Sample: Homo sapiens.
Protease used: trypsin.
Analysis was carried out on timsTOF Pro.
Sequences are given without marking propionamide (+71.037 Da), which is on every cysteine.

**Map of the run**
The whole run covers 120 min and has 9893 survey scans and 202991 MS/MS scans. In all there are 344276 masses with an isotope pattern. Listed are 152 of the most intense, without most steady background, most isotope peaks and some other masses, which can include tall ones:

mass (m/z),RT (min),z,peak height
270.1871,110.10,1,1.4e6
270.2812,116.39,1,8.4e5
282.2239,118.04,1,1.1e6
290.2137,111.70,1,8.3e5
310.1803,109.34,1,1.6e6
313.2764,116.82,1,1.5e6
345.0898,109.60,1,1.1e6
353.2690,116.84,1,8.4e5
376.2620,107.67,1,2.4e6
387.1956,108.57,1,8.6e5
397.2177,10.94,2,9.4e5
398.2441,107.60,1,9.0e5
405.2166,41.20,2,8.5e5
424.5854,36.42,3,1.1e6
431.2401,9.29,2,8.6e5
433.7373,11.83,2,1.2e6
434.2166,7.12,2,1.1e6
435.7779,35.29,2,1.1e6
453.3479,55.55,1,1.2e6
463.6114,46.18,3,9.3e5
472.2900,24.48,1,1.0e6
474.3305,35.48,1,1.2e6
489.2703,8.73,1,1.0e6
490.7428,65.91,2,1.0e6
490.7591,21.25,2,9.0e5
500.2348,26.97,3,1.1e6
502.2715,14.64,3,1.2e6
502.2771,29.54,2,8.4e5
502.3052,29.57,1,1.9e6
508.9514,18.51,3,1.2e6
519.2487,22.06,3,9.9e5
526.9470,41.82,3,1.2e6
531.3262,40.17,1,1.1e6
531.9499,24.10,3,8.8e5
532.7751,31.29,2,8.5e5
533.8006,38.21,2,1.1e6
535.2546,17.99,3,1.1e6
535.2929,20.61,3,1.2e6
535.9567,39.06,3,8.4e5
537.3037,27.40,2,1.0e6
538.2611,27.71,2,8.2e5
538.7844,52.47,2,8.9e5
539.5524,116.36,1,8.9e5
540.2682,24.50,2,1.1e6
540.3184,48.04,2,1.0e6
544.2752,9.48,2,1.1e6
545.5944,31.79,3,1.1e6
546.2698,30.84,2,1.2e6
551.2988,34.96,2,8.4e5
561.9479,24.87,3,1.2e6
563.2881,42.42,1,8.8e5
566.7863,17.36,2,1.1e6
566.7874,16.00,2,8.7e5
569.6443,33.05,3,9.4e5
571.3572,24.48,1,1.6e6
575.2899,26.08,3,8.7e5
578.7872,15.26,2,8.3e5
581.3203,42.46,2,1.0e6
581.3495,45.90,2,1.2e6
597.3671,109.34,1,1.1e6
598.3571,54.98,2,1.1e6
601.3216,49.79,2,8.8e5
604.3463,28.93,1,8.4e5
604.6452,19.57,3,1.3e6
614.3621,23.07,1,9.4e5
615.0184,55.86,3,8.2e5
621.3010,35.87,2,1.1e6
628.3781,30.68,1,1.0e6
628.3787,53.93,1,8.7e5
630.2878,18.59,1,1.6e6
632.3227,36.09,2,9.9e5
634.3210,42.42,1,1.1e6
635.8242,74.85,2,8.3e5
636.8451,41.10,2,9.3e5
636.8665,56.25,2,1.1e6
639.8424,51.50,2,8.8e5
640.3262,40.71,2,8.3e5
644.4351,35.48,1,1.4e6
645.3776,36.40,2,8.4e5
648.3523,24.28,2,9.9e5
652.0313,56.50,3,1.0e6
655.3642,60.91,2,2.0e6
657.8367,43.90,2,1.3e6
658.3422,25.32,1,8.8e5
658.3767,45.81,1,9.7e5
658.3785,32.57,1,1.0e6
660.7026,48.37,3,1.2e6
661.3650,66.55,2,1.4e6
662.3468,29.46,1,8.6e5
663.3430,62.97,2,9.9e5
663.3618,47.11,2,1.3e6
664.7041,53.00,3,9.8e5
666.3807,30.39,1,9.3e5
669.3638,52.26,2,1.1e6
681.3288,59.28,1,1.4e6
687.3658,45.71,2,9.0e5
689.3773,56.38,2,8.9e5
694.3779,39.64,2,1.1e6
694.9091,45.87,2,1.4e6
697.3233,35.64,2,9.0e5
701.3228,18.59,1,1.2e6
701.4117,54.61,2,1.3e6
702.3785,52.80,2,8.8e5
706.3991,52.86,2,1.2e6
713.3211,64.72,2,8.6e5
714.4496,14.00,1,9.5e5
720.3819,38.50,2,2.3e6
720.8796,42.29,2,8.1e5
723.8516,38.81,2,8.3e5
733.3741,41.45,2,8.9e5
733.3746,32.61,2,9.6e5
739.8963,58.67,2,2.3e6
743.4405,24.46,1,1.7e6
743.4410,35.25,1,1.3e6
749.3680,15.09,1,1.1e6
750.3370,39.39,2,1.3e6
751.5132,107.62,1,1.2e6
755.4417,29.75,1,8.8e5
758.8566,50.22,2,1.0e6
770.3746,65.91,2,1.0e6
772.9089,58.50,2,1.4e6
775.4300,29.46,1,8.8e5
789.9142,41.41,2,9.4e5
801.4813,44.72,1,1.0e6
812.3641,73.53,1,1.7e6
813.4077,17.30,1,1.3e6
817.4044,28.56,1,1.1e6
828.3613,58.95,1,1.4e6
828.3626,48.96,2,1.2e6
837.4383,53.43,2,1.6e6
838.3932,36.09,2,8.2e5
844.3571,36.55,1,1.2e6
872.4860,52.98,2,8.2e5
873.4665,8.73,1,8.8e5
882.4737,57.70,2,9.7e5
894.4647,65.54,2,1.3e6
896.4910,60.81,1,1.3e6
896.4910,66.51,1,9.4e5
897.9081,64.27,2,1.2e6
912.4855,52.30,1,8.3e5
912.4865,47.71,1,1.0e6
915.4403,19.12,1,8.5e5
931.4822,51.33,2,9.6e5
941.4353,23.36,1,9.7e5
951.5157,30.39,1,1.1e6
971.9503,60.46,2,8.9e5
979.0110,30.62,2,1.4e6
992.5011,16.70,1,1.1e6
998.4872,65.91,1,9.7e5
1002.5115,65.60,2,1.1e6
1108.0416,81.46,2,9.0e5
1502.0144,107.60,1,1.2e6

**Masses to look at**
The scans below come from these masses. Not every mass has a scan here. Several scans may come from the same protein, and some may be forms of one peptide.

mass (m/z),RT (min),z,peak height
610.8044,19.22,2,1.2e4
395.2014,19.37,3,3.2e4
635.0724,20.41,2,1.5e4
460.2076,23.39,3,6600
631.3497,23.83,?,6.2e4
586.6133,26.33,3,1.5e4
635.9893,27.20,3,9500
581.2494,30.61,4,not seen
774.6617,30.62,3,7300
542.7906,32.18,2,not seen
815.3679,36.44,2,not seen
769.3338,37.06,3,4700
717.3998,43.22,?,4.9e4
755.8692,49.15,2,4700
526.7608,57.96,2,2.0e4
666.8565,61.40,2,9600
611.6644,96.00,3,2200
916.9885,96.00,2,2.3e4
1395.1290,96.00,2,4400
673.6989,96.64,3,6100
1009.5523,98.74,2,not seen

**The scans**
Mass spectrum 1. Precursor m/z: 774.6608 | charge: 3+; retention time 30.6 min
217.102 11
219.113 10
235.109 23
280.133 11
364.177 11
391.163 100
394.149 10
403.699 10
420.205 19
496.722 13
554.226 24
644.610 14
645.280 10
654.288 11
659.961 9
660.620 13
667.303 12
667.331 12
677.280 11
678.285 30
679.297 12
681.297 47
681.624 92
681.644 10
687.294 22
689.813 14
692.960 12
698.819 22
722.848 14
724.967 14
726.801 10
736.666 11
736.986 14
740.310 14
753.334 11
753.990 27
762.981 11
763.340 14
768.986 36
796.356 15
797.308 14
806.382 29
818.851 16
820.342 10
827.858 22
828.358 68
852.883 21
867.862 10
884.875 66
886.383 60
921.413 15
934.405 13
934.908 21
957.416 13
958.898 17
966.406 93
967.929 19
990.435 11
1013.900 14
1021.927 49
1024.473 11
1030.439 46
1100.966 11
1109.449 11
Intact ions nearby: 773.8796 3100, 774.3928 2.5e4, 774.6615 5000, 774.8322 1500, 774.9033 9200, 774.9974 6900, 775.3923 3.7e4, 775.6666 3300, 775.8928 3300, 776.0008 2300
Proposed peptide: DFQYNEEEM[+15.9949]KADKEEMNR (confidence 0.99)
Labelled peaks:
391.163  b3
966.406  y15^2+
884.875  y14^2+
1021.927  y16-NH3^2+
1030.439  y16^2+
768.986  prec-NH3^3+
678.285  y5
806.382  y6
554.226  b4
235.109  a2
698.819  y11^2+
687.294  y16^3+
827.858  y13^2+
852.883  y14-CH4SO^2+
420.205  y3
818.851  y13-H2O^2+
921.413  y7
763.340  y12^2+
689.813  y11-H2O^2+
797.308  b6
644.610  y15^3+
496.722  y8^2+
957.416  y15-H2O^2+
753.334  prec-CH4SO^3+
403.699  y6^2+

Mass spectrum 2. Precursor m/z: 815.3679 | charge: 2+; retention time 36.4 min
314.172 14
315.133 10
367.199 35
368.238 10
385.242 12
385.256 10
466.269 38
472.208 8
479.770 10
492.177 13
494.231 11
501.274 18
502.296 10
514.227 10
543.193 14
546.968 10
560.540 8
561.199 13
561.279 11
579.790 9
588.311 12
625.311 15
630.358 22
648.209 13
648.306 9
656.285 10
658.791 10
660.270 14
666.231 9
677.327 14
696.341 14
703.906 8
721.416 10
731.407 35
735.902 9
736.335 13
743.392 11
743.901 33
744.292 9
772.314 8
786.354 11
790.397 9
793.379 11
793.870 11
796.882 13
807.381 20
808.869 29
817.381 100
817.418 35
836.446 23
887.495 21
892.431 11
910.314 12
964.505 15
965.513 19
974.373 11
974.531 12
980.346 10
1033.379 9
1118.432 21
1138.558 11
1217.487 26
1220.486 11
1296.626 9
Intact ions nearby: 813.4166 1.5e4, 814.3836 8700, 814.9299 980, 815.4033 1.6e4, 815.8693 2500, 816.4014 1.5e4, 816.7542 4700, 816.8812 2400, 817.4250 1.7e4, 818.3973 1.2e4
Proposed peptide: M[+15.9949]ADGTCQDAAIVGYK (confidence 0.99)
Labelled peaks:
466.269  y4
367.199  y3
836.446  y8
964.505  y9
648.209  b6-H2O
492.177  b5
1138.558  y10
561.279  y10-NH3^2+
721.416  y7
980.346  b9
315.133  internal QDA
1296.626  y12
666.231  b6
1033.379  b10-H2O

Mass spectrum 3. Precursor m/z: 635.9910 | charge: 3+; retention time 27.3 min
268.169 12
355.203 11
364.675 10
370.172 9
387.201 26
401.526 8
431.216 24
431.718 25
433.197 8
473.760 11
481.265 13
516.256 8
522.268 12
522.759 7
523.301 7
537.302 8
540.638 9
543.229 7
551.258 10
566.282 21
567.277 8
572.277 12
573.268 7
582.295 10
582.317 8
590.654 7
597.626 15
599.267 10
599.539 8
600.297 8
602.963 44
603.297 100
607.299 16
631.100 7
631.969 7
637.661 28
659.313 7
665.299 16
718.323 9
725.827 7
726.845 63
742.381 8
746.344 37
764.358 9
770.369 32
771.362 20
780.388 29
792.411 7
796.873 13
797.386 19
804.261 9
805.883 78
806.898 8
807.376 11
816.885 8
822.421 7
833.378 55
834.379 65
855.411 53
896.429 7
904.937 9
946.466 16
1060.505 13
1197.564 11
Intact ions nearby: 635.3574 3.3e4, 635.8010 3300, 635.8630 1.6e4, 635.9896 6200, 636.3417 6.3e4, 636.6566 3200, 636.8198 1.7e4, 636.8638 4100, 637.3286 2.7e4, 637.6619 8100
Proposed peptide: VPVASPSAHNISSSGGAPDR (confidence 0.99)
Labelled peaks:
805.883  y17^2+
726.845  y15^2+
833.378  y9
855.411  y18^2+
602.963  y19^3+
746.344  y8
770.369  y16^2+
387.201  y3
946.466  y10
1060.505  y11
796.873  y17-H2O^2+
268.169  internal PVA
572.277  y6
1197.564  y12
364.675  y8-H2O^2+
718.323  y15-NH3^2+
370.172  y3-NH3
659.313  y7

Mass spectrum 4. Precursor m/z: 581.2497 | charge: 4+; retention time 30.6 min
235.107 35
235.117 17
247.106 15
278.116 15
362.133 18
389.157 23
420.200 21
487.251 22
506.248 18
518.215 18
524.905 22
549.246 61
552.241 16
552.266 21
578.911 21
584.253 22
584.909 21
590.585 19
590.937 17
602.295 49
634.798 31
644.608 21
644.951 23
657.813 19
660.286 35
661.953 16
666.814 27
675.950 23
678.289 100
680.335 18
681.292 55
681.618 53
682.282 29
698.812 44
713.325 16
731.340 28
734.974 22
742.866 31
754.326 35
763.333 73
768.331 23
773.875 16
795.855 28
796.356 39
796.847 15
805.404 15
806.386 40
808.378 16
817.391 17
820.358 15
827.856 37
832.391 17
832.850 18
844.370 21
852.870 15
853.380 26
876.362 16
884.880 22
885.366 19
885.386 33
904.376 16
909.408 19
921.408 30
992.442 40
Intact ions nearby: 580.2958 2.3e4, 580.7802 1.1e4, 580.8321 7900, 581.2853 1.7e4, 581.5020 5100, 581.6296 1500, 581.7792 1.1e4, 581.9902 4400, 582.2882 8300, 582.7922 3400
Same neutral mass as scan 1, in a different charge state and at about the same time. The peaks in common include that scan's y5, y6, y7, y11^2+, y12^2+, y13^2+, y14^2+ and y15^3+.
Proposed peptide: DFQYNEEEM[+15.9949]KADKEEMNR (confidence 0.99)
Labelled peaks:
678.289  y5
763.333  y12^2+
549.246  y4
698.812  y11^2+
806.386  y6
992.442  y8
796.356  y13-CH4SO^2+ M+1
827.856  y13^2+
235.107  a2
754.326  y12-H2O^2+
660.286  y5-H2O
885.386  y14^2+ M+1
921.408  y7
795.855  y13-CH4SO^2+
731.340  y12-CH4SO^2+
666.814  y11-CH4SO^2+
884.880  y14^2+
420.200  y3
644.608  y15^3+
552.266  y9-NH3^2+
876.362  y14-NH3^2+
552.241  y13^3+
904.376  y7-NH3

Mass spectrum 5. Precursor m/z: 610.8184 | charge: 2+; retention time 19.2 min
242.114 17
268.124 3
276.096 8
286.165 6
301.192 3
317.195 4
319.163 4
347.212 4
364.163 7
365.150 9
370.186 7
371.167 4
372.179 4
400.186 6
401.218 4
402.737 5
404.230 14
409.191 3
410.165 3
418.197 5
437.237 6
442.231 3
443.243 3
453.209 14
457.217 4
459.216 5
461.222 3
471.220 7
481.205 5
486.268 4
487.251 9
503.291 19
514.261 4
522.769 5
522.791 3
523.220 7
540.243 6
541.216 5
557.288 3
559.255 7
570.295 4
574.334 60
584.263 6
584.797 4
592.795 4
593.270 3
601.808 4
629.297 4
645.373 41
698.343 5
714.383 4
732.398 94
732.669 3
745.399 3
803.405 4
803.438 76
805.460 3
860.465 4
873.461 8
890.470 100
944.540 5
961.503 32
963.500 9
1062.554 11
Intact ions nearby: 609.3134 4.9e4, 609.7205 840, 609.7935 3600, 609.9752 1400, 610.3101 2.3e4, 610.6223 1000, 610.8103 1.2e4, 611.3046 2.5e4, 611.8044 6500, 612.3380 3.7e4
Proposed peptide: ASTASASAAVSAAR (confidence 0.99)
Labelled peaks:
890.470  y10
732.398  y8
803.438  y9
574.334  y6
645.373  y7
961.503  y11
503.291  y5
242.114  b3-H2O
404.230  y4
1062.554  y12
471.220  b6-H2O
400.186  b5-H2O
418.197  b5
522.769  y12-H2O^2+
601.808  prec-H2O^2+
629.297  b8-H2O
486.268  y5-NH3
317.195  y3
714.383  y8-H2O

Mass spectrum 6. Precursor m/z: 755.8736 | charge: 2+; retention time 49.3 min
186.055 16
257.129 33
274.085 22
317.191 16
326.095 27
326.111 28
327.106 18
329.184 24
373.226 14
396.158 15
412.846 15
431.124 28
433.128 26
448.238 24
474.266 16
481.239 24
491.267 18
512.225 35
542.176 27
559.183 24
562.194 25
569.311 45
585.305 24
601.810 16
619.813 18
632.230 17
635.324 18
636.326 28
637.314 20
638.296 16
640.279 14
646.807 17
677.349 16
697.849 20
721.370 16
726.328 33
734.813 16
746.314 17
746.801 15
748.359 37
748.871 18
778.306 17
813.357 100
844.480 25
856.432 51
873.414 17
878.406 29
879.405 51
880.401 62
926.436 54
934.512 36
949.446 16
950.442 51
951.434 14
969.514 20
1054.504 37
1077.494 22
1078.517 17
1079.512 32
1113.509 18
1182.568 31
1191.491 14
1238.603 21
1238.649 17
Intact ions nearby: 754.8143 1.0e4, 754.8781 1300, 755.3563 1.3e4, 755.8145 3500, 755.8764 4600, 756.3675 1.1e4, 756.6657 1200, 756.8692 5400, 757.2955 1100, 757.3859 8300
Proposed peptide: SLQQQLSDVCYR (confidence 0.99)
Labelled peaks:
813.357  y6
926.436  y7
1054.504  y8
512.225  y3
726.328  y5
1182.568  y9
585.305  b5
329.184  b3
646.807  y10-H2O^2+

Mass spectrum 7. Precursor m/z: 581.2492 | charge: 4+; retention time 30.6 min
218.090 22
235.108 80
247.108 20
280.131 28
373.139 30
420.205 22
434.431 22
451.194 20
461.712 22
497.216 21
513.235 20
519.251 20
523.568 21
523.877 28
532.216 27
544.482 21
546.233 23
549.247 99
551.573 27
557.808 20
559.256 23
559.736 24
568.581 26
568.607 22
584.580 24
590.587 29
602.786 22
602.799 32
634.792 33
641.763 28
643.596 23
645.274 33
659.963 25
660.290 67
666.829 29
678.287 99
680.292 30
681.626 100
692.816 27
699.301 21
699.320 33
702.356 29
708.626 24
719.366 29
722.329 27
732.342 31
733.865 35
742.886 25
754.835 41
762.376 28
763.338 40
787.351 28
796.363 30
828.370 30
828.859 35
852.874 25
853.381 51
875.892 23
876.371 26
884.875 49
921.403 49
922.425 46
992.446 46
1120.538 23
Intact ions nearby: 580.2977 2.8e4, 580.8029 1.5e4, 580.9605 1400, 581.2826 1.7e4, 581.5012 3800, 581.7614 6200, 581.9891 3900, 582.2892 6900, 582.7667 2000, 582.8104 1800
Same precursor as scan 4 and at about the same time. The peaks in common include scan 4's y3, y4, y5, y7, y8, y12^2+ and y14^2+.
Proposed peptide: DFQYNEEEM[+15.9949]KADKEEMNR (confidence 0.90)
Labelled peaks:
678.287  y5
549.247  y4
235.108  a2
660.290  y5-H2O
853.381  y14-CH4SO^2+ M+1
921.403  y7
884.875  y14^2+
992.446  y8
754.835  y12-NH3^2+
763.338  y12^2+
532.216  y4-NH3
876.371  y14-NH3^2+
852.874  y14-CH4SO^2+
1120.538  y9
420.205  y3

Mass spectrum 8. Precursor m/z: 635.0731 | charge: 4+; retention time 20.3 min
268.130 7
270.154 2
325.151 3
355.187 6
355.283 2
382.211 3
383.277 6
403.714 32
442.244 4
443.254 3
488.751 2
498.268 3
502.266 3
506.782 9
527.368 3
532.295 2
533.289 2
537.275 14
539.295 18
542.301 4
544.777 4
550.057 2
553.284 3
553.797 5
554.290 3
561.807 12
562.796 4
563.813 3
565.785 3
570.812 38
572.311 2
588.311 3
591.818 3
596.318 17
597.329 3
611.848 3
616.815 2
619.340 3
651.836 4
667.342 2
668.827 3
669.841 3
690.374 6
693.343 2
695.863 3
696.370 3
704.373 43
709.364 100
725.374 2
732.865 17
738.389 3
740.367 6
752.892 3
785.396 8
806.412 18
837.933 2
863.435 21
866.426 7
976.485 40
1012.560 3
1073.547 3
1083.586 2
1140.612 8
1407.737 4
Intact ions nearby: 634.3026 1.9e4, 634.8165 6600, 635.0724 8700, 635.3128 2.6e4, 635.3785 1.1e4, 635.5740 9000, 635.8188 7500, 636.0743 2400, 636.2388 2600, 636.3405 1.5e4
Proposed peptide: unidentified

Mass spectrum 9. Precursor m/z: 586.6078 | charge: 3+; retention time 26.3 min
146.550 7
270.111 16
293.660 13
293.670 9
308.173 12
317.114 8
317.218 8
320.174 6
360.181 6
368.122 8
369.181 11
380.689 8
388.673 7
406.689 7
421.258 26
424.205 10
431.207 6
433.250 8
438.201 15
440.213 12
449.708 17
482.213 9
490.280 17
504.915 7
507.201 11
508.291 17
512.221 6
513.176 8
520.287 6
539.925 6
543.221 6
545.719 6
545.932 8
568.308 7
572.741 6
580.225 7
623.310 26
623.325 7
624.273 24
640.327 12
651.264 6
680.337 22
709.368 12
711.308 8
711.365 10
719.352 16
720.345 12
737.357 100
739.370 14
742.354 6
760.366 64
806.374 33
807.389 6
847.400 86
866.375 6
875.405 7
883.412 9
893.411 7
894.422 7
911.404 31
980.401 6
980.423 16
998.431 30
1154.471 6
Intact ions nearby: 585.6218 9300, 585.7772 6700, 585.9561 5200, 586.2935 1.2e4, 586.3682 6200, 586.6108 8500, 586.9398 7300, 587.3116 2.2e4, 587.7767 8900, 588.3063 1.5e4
Proposed peptide: GHIISDGGCSCPGDVAK (confidence 0.99)
Labelled peaks:
737.357  b8
847.400  y8
760.366  y7
911.404  b9
998.431  b10
421.258  b4
623.310  b6
680.337  b7
490.280  b5-H2O
508.291  b5
270.111  internal PGD
980.423  b10-H2O
719.352  b8-H2O
293.660  y6^2+
308.173  b3
709.368  a8
440.213  internal PGDVA
369.181  b8^2+
424.205  y8^2+
883.412  a9
380.689  y7^2+
317.218  y3
894.422  b9-H2O M+1
893.411  b9-H2O
568.308  y6-H2O
1154.471  b11-H2O
742.354  y7-H2O
360.181  b8-H2O^2+

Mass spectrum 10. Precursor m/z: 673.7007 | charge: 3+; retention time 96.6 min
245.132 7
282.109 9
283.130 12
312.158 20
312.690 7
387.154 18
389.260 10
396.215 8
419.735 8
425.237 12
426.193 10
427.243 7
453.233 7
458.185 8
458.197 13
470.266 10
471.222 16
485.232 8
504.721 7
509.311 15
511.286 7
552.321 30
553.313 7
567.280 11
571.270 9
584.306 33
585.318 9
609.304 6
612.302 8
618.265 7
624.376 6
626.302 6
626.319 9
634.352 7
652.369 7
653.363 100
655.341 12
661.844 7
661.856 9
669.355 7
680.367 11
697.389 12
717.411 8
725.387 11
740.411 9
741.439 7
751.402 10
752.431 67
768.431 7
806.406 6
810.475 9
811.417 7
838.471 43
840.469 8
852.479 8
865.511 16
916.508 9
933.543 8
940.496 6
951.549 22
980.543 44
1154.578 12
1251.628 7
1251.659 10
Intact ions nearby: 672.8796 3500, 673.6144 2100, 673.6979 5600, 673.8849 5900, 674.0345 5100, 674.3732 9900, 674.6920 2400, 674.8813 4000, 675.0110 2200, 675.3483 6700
Proposed peptide: VQENLLAN[+0.9840]GVDLVTYITR (confidence 0.95)
Labelled peaks:
653.363  y5
752.431  y6
980.543  y8
584.306  b5
552.321  y4
387.154  internal N[+0.9840]GVD
471.222  b4
865.511  y7
697.389  b6
1154.578  b11
680.367  b6-NH3
567.280  b5-NH3
751.402  b7-NH3
1251.659  y11
661.856  y12^2+
768.431  b7

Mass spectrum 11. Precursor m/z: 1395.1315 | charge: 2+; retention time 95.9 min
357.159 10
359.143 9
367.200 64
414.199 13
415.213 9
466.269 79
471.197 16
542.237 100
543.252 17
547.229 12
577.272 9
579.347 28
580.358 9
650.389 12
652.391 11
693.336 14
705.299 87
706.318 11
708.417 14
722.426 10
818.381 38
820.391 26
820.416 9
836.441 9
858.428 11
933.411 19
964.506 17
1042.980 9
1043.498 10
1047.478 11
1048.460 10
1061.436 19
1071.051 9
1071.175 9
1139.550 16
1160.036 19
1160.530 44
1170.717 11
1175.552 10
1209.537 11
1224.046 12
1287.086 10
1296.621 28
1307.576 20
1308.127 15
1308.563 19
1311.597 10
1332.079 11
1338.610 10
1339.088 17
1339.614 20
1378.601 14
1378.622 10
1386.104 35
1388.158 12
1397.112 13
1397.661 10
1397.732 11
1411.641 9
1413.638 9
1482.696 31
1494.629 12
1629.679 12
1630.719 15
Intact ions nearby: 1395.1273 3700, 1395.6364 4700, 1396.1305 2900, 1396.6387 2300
Relative to scan 2, this peptide measures about 1159.53 Da heavier. Shared peaks include that scan's y3, y4, y8, y9 and y12.
Proposed peptide: [+42.0106]-AGWNAYIDNLM[+15.9949]ADGTCQDAAIVGYK (confidence 0.99)
Labelled peaks:
542.237  b5
705.299  b6
466.269  y4
367.200  y3
1160.530  b10
818.381  b7
1386.104  prec-H2O^2+
1482.696  y14
1296.621  y12
579.347  y5
1307.576  b11
1160.036  y21^2+
933.411  b8
964.506  y9
471.197  b4
1378.601  b12
650.389  y6
706.318  y13^2+
357.159  b3
1338.610  y24^2+
1042.980  y19^2+
1411.641  y13
836.441  y8

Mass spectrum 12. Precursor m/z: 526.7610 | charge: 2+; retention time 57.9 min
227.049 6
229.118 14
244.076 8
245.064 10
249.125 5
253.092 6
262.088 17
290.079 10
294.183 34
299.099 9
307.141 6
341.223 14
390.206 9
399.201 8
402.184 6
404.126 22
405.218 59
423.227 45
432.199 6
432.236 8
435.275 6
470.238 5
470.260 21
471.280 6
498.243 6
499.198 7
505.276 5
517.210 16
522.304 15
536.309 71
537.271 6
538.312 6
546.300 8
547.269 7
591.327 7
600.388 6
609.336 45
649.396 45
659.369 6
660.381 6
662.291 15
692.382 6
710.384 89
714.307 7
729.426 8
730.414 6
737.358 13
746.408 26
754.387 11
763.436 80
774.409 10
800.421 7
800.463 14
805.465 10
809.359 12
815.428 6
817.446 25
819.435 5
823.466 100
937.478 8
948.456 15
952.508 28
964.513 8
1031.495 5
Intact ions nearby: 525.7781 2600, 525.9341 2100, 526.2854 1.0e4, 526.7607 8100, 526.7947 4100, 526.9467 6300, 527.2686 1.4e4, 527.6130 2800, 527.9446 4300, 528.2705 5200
Proposed peptide: DCNLLEFK (confidence 0.99)
Labelled peaks:
763.436  y6
536.309  y4
405.218  y3-H2O
649.396  y5
423.227  y3
294.183  y2
746.408  y6-NH3
404.126  b3
470.260  internal NLLE
262.088  a2
517.210  b4
290.079  b2
390.206  internal LEF
937.478  y7
499.198  b4-H2O
402.184  internal CNL

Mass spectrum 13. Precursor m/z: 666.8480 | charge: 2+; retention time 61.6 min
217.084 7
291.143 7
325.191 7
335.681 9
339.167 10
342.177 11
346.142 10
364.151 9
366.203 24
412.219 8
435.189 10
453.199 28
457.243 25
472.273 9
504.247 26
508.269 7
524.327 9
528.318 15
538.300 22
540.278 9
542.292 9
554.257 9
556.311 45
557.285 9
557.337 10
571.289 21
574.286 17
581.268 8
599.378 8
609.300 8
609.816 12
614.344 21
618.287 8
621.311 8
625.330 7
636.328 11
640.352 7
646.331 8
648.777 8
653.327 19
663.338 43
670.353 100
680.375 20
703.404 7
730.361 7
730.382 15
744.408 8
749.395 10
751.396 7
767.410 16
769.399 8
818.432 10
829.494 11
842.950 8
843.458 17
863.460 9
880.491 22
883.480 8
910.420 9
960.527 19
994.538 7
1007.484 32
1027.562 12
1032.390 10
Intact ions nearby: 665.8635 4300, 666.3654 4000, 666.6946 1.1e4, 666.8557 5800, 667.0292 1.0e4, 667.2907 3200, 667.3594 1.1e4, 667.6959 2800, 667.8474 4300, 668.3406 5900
Proposed peptide: VTQQVNPIFSEA (confidence 0.99)
Labelled peaks:
670.353  b6
556.311  b5
663.338  y6
453.199  y4
457.243  b4
880.491  b8
538.300  b5-H2O
653.327  b6-NH3
574.286  internal PIFSE
767.410  b7
528.318  a5
1027.562  b9
342.177  internal QVN
749.395  b7-H2O
435.189  y4-H2O
346.142  internal FSE-H2O
364.151  internal FSE
863.460  b8-NH3
325.191  internal NPI

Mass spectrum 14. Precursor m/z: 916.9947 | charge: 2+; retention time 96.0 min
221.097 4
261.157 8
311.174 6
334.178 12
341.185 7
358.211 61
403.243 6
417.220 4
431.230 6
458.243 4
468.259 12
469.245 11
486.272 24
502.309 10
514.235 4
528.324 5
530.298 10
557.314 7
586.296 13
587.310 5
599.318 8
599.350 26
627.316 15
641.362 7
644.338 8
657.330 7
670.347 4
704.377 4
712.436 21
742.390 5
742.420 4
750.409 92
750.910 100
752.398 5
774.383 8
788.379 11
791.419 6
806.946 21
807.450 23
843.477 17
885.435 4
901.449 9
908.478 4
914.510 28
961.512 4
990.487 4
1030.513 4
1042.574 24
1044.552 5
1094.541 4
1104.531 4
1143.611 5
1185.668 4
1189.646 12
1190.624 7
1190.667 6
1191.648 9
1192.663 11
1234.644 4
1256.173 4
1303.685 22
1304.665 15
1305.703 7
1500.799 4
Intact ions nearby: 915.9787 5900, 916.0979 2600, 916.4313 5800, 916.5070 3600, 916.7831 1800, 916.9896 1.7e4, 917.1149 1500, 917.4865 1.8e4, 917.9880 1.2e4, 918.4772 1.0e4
Proposed peptide: YGLPVNFQAMLLQPNK (confidence 0.99)
Labelled peaks:
750.910  y13^2+ M+1
750.409  y13^2+
358.211  y3
914.510  y8
599.350  y5
486.272  y4
1042.574  y9
807.450  y14^2+ M+1
1303.685  y11
806.946  y14^2+
712.436  y6
843.477  y7
627.316  b6-NH3
586.296  internal PVNFQ
1189.646  y10
334.178  b3
468.259  y4-H2O
469.245  y4-NH3
530.298  b5
901.449  b8-H2O
774.383  b7-NH3
644.338  b6
261.157  y2
341.185  y3-NH3
791.419  b7
311.174  internal PVN
431.230  b4
908.478  prec-NH3^2+
990.487  b9
1234.644  b11
1104.531  b10-NH3
458.243  internal PVNF

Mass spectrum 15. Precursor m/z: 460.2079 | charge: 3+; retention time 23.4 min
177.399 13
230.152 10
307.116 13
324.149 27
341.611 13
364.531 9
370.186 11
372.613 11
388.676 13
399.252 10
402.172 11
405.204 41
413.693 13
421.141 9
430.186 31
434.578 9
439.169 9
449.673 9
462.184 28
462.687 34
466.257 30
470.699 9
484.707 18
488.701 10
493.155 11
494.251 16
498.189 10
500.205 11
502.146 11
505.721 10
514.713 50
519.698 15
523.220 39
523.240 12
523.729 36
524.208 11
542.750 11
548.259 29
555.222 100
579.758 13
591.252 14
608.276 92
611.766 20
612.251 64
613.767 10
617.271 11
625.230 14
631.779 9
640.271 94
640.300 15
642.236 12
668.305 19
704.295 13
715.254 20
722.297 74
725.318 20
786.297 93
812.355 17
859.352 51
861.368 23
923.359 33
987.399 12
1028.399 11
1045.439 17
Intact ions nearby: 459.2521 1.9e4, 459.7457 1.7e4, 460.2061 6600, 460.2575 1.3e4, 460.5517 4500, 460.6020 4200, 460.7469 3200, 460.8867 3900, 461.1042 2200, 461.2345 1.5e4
Proposed peptide: VGIWHCGSCM[+15.9949]K (confidence 0.99)
Labelled peaks:
555.222  y4
640.271  y10^2+
786.297  y6
608.276  y10-CH4SO^2+
722.297  y6-CH4SO
612.251  y5
923.359  y7
430.186  y7-CH4SO^2+
462.184  y7^2+
611.766  y9^2+
1045.439  y8-CH4SO
494.251  internal GIWH
493.155  internal CGSC
230.152  y2-CH4SO

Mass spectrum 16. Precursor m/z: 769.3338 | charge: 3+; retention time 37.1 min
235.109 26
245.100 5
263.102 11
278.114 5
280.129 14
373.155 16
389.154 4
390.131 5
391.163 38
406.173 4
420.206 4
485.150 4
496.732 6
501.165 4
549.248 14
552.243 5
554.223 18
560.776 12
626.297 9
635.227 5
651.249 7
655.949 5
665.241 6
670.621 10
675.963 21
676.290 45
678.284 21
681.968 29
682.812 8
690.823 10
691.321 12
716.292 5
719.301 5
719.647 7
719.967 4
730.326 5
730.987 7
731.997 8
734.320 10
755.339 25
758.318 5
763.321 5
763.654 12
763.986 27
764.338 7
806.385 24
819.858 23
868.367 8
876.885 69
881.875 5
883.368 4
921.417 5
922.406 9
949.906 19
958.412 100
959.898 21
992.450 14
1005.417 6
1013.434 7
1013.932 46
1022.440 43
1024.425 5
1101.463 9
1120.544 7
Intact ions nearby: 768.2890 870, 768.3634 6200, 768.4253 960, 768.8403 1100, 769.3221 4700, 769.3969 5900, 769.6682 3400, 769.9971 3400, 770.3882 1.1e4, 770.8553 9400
Against scan 1, this peptide measures about 15.98 Da lighter. Recurring here: that scan's b3, b4, y3, y5, y6, y7 and y8^2+. Shifted by that mass, divided by the ion's charge: scan 1's y11^2+ to 690.823, y12^2+ to 755.339, y13^2+ to 819.858, y14^2+ to 876.885, y15^2+ to 958.412.
Proposed peptide: DFQYNEEEMKADKEEMNR (confidence 0.99)
Labelled peaks:
958.412  y15^2+
876.885  y14^2+
1013.932  y16-NH3^2+
1022.440  y16^2+
391.163  b3
681.968  y16^3+
763.986  prec-NH3^3+ M+1
235.109  a2
755.339  y12^2+
806.385  y6
819.858  y13^2+
678.284  y5
949.906  y15-NH3^2+
554.223  b4
373.155  b3-H2O
549.248  y4
992.450  y8
560.776  y9^2+
691.321  y11^2+ M+1
763.654  prec-NH3^3+
263.102  b2
690.823  y11^2+
626.297  y10^2+
868.367  y14-NH3^2+
651.249  b5-NH3
1120.544  y9
730.987  y17^3+
1013.434  y16-H2O^2+
496.732  y8^2+
763.321  prec-H2O^3+
278.114  internal YN
921.417  y7
390.131  internal EEM
406.173  internal QYN
420.206  y3

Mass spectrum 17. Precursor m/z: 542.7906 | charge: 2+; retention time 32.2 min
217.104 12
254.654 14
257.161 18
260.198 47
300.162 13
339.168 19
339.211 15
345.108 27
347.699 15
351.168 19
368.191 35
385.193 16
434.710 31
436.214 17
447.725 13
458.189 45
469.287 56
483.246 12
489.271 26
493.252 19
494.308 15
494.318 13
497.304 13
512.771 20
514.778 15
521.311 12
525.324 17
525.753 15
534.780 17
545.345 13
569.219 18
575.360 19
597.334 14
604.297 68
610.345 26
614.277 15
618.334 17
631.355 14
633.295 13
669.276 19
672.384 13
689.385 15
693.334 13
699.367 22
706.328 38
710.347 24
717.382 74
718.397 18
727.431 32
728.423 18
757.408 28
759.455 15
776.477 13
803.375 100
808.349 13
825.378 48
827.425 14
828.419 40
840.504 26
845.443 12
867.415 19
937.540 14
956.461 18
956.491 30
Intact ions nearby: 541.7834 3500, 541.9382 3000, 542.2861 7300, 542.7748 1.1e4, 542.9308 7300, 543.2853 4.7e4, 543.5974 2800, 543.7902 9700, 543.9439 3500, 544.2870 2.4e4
Proposed peptide: GVT[-18.0106]QIDNDLK (confidence 0.85) or something else (confidence 0.15)
Labelled peaks:
717.382  y6
604.297  y5
825.378  b8
260.198  y2
458.189  internal IDND
828.419  y7-NH3
368.191  b4
345.108  internal DND
489.271  y4
710.347  b7
699.367  y6-H2O
351.168  b4-NH3
827.425  y7-H2O
693.334  b7-NH3
808.349  b8-NH3
845.443  y7

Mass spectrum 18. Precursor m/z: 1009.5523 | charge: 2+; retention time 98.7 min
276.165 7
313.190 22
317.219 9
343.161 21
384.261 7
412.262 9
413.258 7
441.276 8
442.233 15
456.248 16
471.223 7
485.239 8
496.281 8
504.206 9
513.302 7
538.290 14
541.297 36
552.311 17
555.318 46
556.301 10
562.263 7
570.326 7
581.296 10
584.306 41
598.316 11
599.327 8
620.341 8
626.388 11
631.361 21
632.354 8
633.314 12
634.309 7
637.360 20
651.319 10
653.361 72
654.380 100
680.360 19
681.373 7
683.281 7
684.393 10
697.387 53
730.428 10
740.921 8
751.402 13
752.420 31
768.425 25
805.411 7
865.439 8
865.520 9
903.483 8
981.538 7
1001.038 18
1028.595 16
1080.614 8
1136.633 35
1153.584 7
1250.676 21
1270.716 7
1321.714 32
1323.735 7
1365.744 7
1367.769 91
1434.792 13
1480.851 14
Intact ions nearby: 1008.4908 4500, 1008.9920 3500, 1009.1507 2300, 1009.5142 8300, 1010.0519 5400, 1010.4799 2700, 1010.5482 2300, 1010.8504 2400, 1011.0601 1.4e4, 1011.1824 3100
Compared with scan 10, the neutral mass is about 0.99 Da lighter. The peaks in common include that scan's b4, b5, b6, b7, y4, y5, y6 and y7. Shifted by that mass: that scan's b11 to 1153.584, y11 to 1250.676.
Proposed peptide: VQENLLANGVDLVTYITR (confidence 0.99)
Labelled peaks:
653.361  y5
697.387  b6
584.306  b5
1136.633  y10
1321.714  y12
752.420  y6
768.425  b7
1250.676  y11
680.360  b6-NH3
1001.038  prec-NH3^2+
552.311  y4
751.402  b7-NH3
1434.792  y13
865.520  y7
865.439  b8-NH3
485.239  internal QENL
471.223  b4
1153.584  b11
1365.744  b13
276.165  y2

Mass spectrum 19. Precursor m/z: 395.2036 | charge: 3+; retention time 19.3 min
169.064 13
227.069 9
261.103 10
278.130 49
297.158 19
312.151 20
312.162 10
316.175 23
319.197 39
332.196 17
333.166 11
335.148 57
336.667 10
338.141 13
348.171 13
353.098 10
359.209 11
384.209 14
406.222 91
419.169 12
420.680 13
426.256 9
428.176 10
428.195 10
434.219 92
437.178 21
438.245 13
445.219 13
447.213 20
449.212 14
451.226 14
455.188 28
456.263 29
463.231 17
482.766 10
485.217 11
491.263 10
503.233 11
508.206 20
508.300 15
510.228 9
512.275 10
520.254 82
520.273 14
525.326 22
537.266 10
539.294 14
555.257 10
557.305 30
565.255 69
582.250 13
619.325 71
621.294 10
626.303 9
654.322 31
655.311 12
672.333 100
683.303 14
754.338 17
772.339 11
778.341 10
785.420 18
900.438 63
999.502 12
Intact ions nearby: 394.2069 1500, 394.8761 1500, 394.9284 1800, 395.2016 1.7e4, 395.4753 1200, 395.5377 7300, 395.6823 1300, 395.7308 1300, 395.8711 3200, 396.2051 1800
Proposed peptide: SPVDIDTHTAK (confidence 0.99)
Labelled peaks:
672.333  y6
900.438  y8
319.197  y3
654.322  y6-H2O
557.305  y5
456.263  y4
455.188  internal DTHT
785.420  y7
384.209  y7-H2O^2+
539.294  y5-H2O
438.245  y4-H2O
999.502  y9
655.311  y6-NH3
336.667  y6^2+
512.275  b5
491.263  y9-H2O^2+

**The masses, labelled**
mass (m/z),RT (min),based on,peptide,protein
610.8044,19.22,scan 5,ASTASASAAVSAAR,MARK2
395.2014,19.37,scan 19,SPVDIDTHTAK,CA2
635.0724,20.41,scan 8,unassigned,-
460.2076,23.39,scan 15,VGIWHCGSCM[+15.9949]K,RPL37A
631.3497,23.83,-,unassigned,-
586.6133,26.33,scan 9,GHIISDGGCSCPGDVAK,GMPR2
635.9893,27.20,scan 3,VPVASPSAHNISSSGGAPDR,MARK2
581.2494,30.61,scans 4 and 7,DFQYNEEEM[+15.9949]KADKEEMNR,ATP6V1C1
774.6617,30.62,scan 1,DFQYNEEEM[+15.9949]KADKEEMNR,ATP6V1C1
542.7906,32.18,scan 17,GVT[-18.0106]QIDNDLK,ATP6V1C1
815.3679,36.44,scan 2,M[+15.9949]ADGTCQDAAIVGYK,PFN1
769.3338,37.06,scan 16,DFQYNEEEMKADKEEMNR,ATP6V1C1
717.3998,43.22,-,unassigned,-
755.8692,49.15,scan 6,SLQQQLSDVCYR,SESTD1
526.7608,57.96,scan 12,DCNLLEFK,ATP6V1C1
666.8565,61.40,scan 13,VTQQVNPIFSEA,GMPR2
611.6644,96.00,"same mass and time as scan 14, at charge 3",YGLPVNFQAMLLQPNK,ATP6V1C1
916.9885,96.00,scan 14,YGLPVNFQAMLLQPNK,ATP6V1C1
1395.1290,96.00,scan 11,[+42.0106]-AGWNAYIDNLM[+15.9949]ADGTCQDAAIVGYK,PFN1
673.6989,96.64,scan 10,VQENLLAN[+0.9840]GVDLVTYITR,ATP6V1C1
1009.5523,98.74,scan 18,VQENLLANGVDLVTYITR,ATP6V1C1

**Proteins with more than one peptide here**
- Scans 1, 4, 7, 10, 12, 14, 16, 17 and 18: 5 peptides of V-type proton ATPase subunit C 1 (ATP6V1C1, P21283). These scans cover residues 87-104, 128-137, 250-267, 310-325 and 375-382 of its 382 residues.
- Scans 2 and 11: 2 peptides of Profilin-1 (PFN1, P07737). These scans cover residues 2-26 of its 140 residues.
- Scans 3 and 5: 2 peptides of Serine/threonine-protein kinase MARK2 (MARK2, Q7KZI7). These scans cover residues 513-526 and 565-584 of its 788 residues.
- Scans 9 and 13: 2 peptides of GMP reductase 2 (GMPR2, Q9P2T1). These scans cover residues 214-230 and 336-347 of its 348 residues.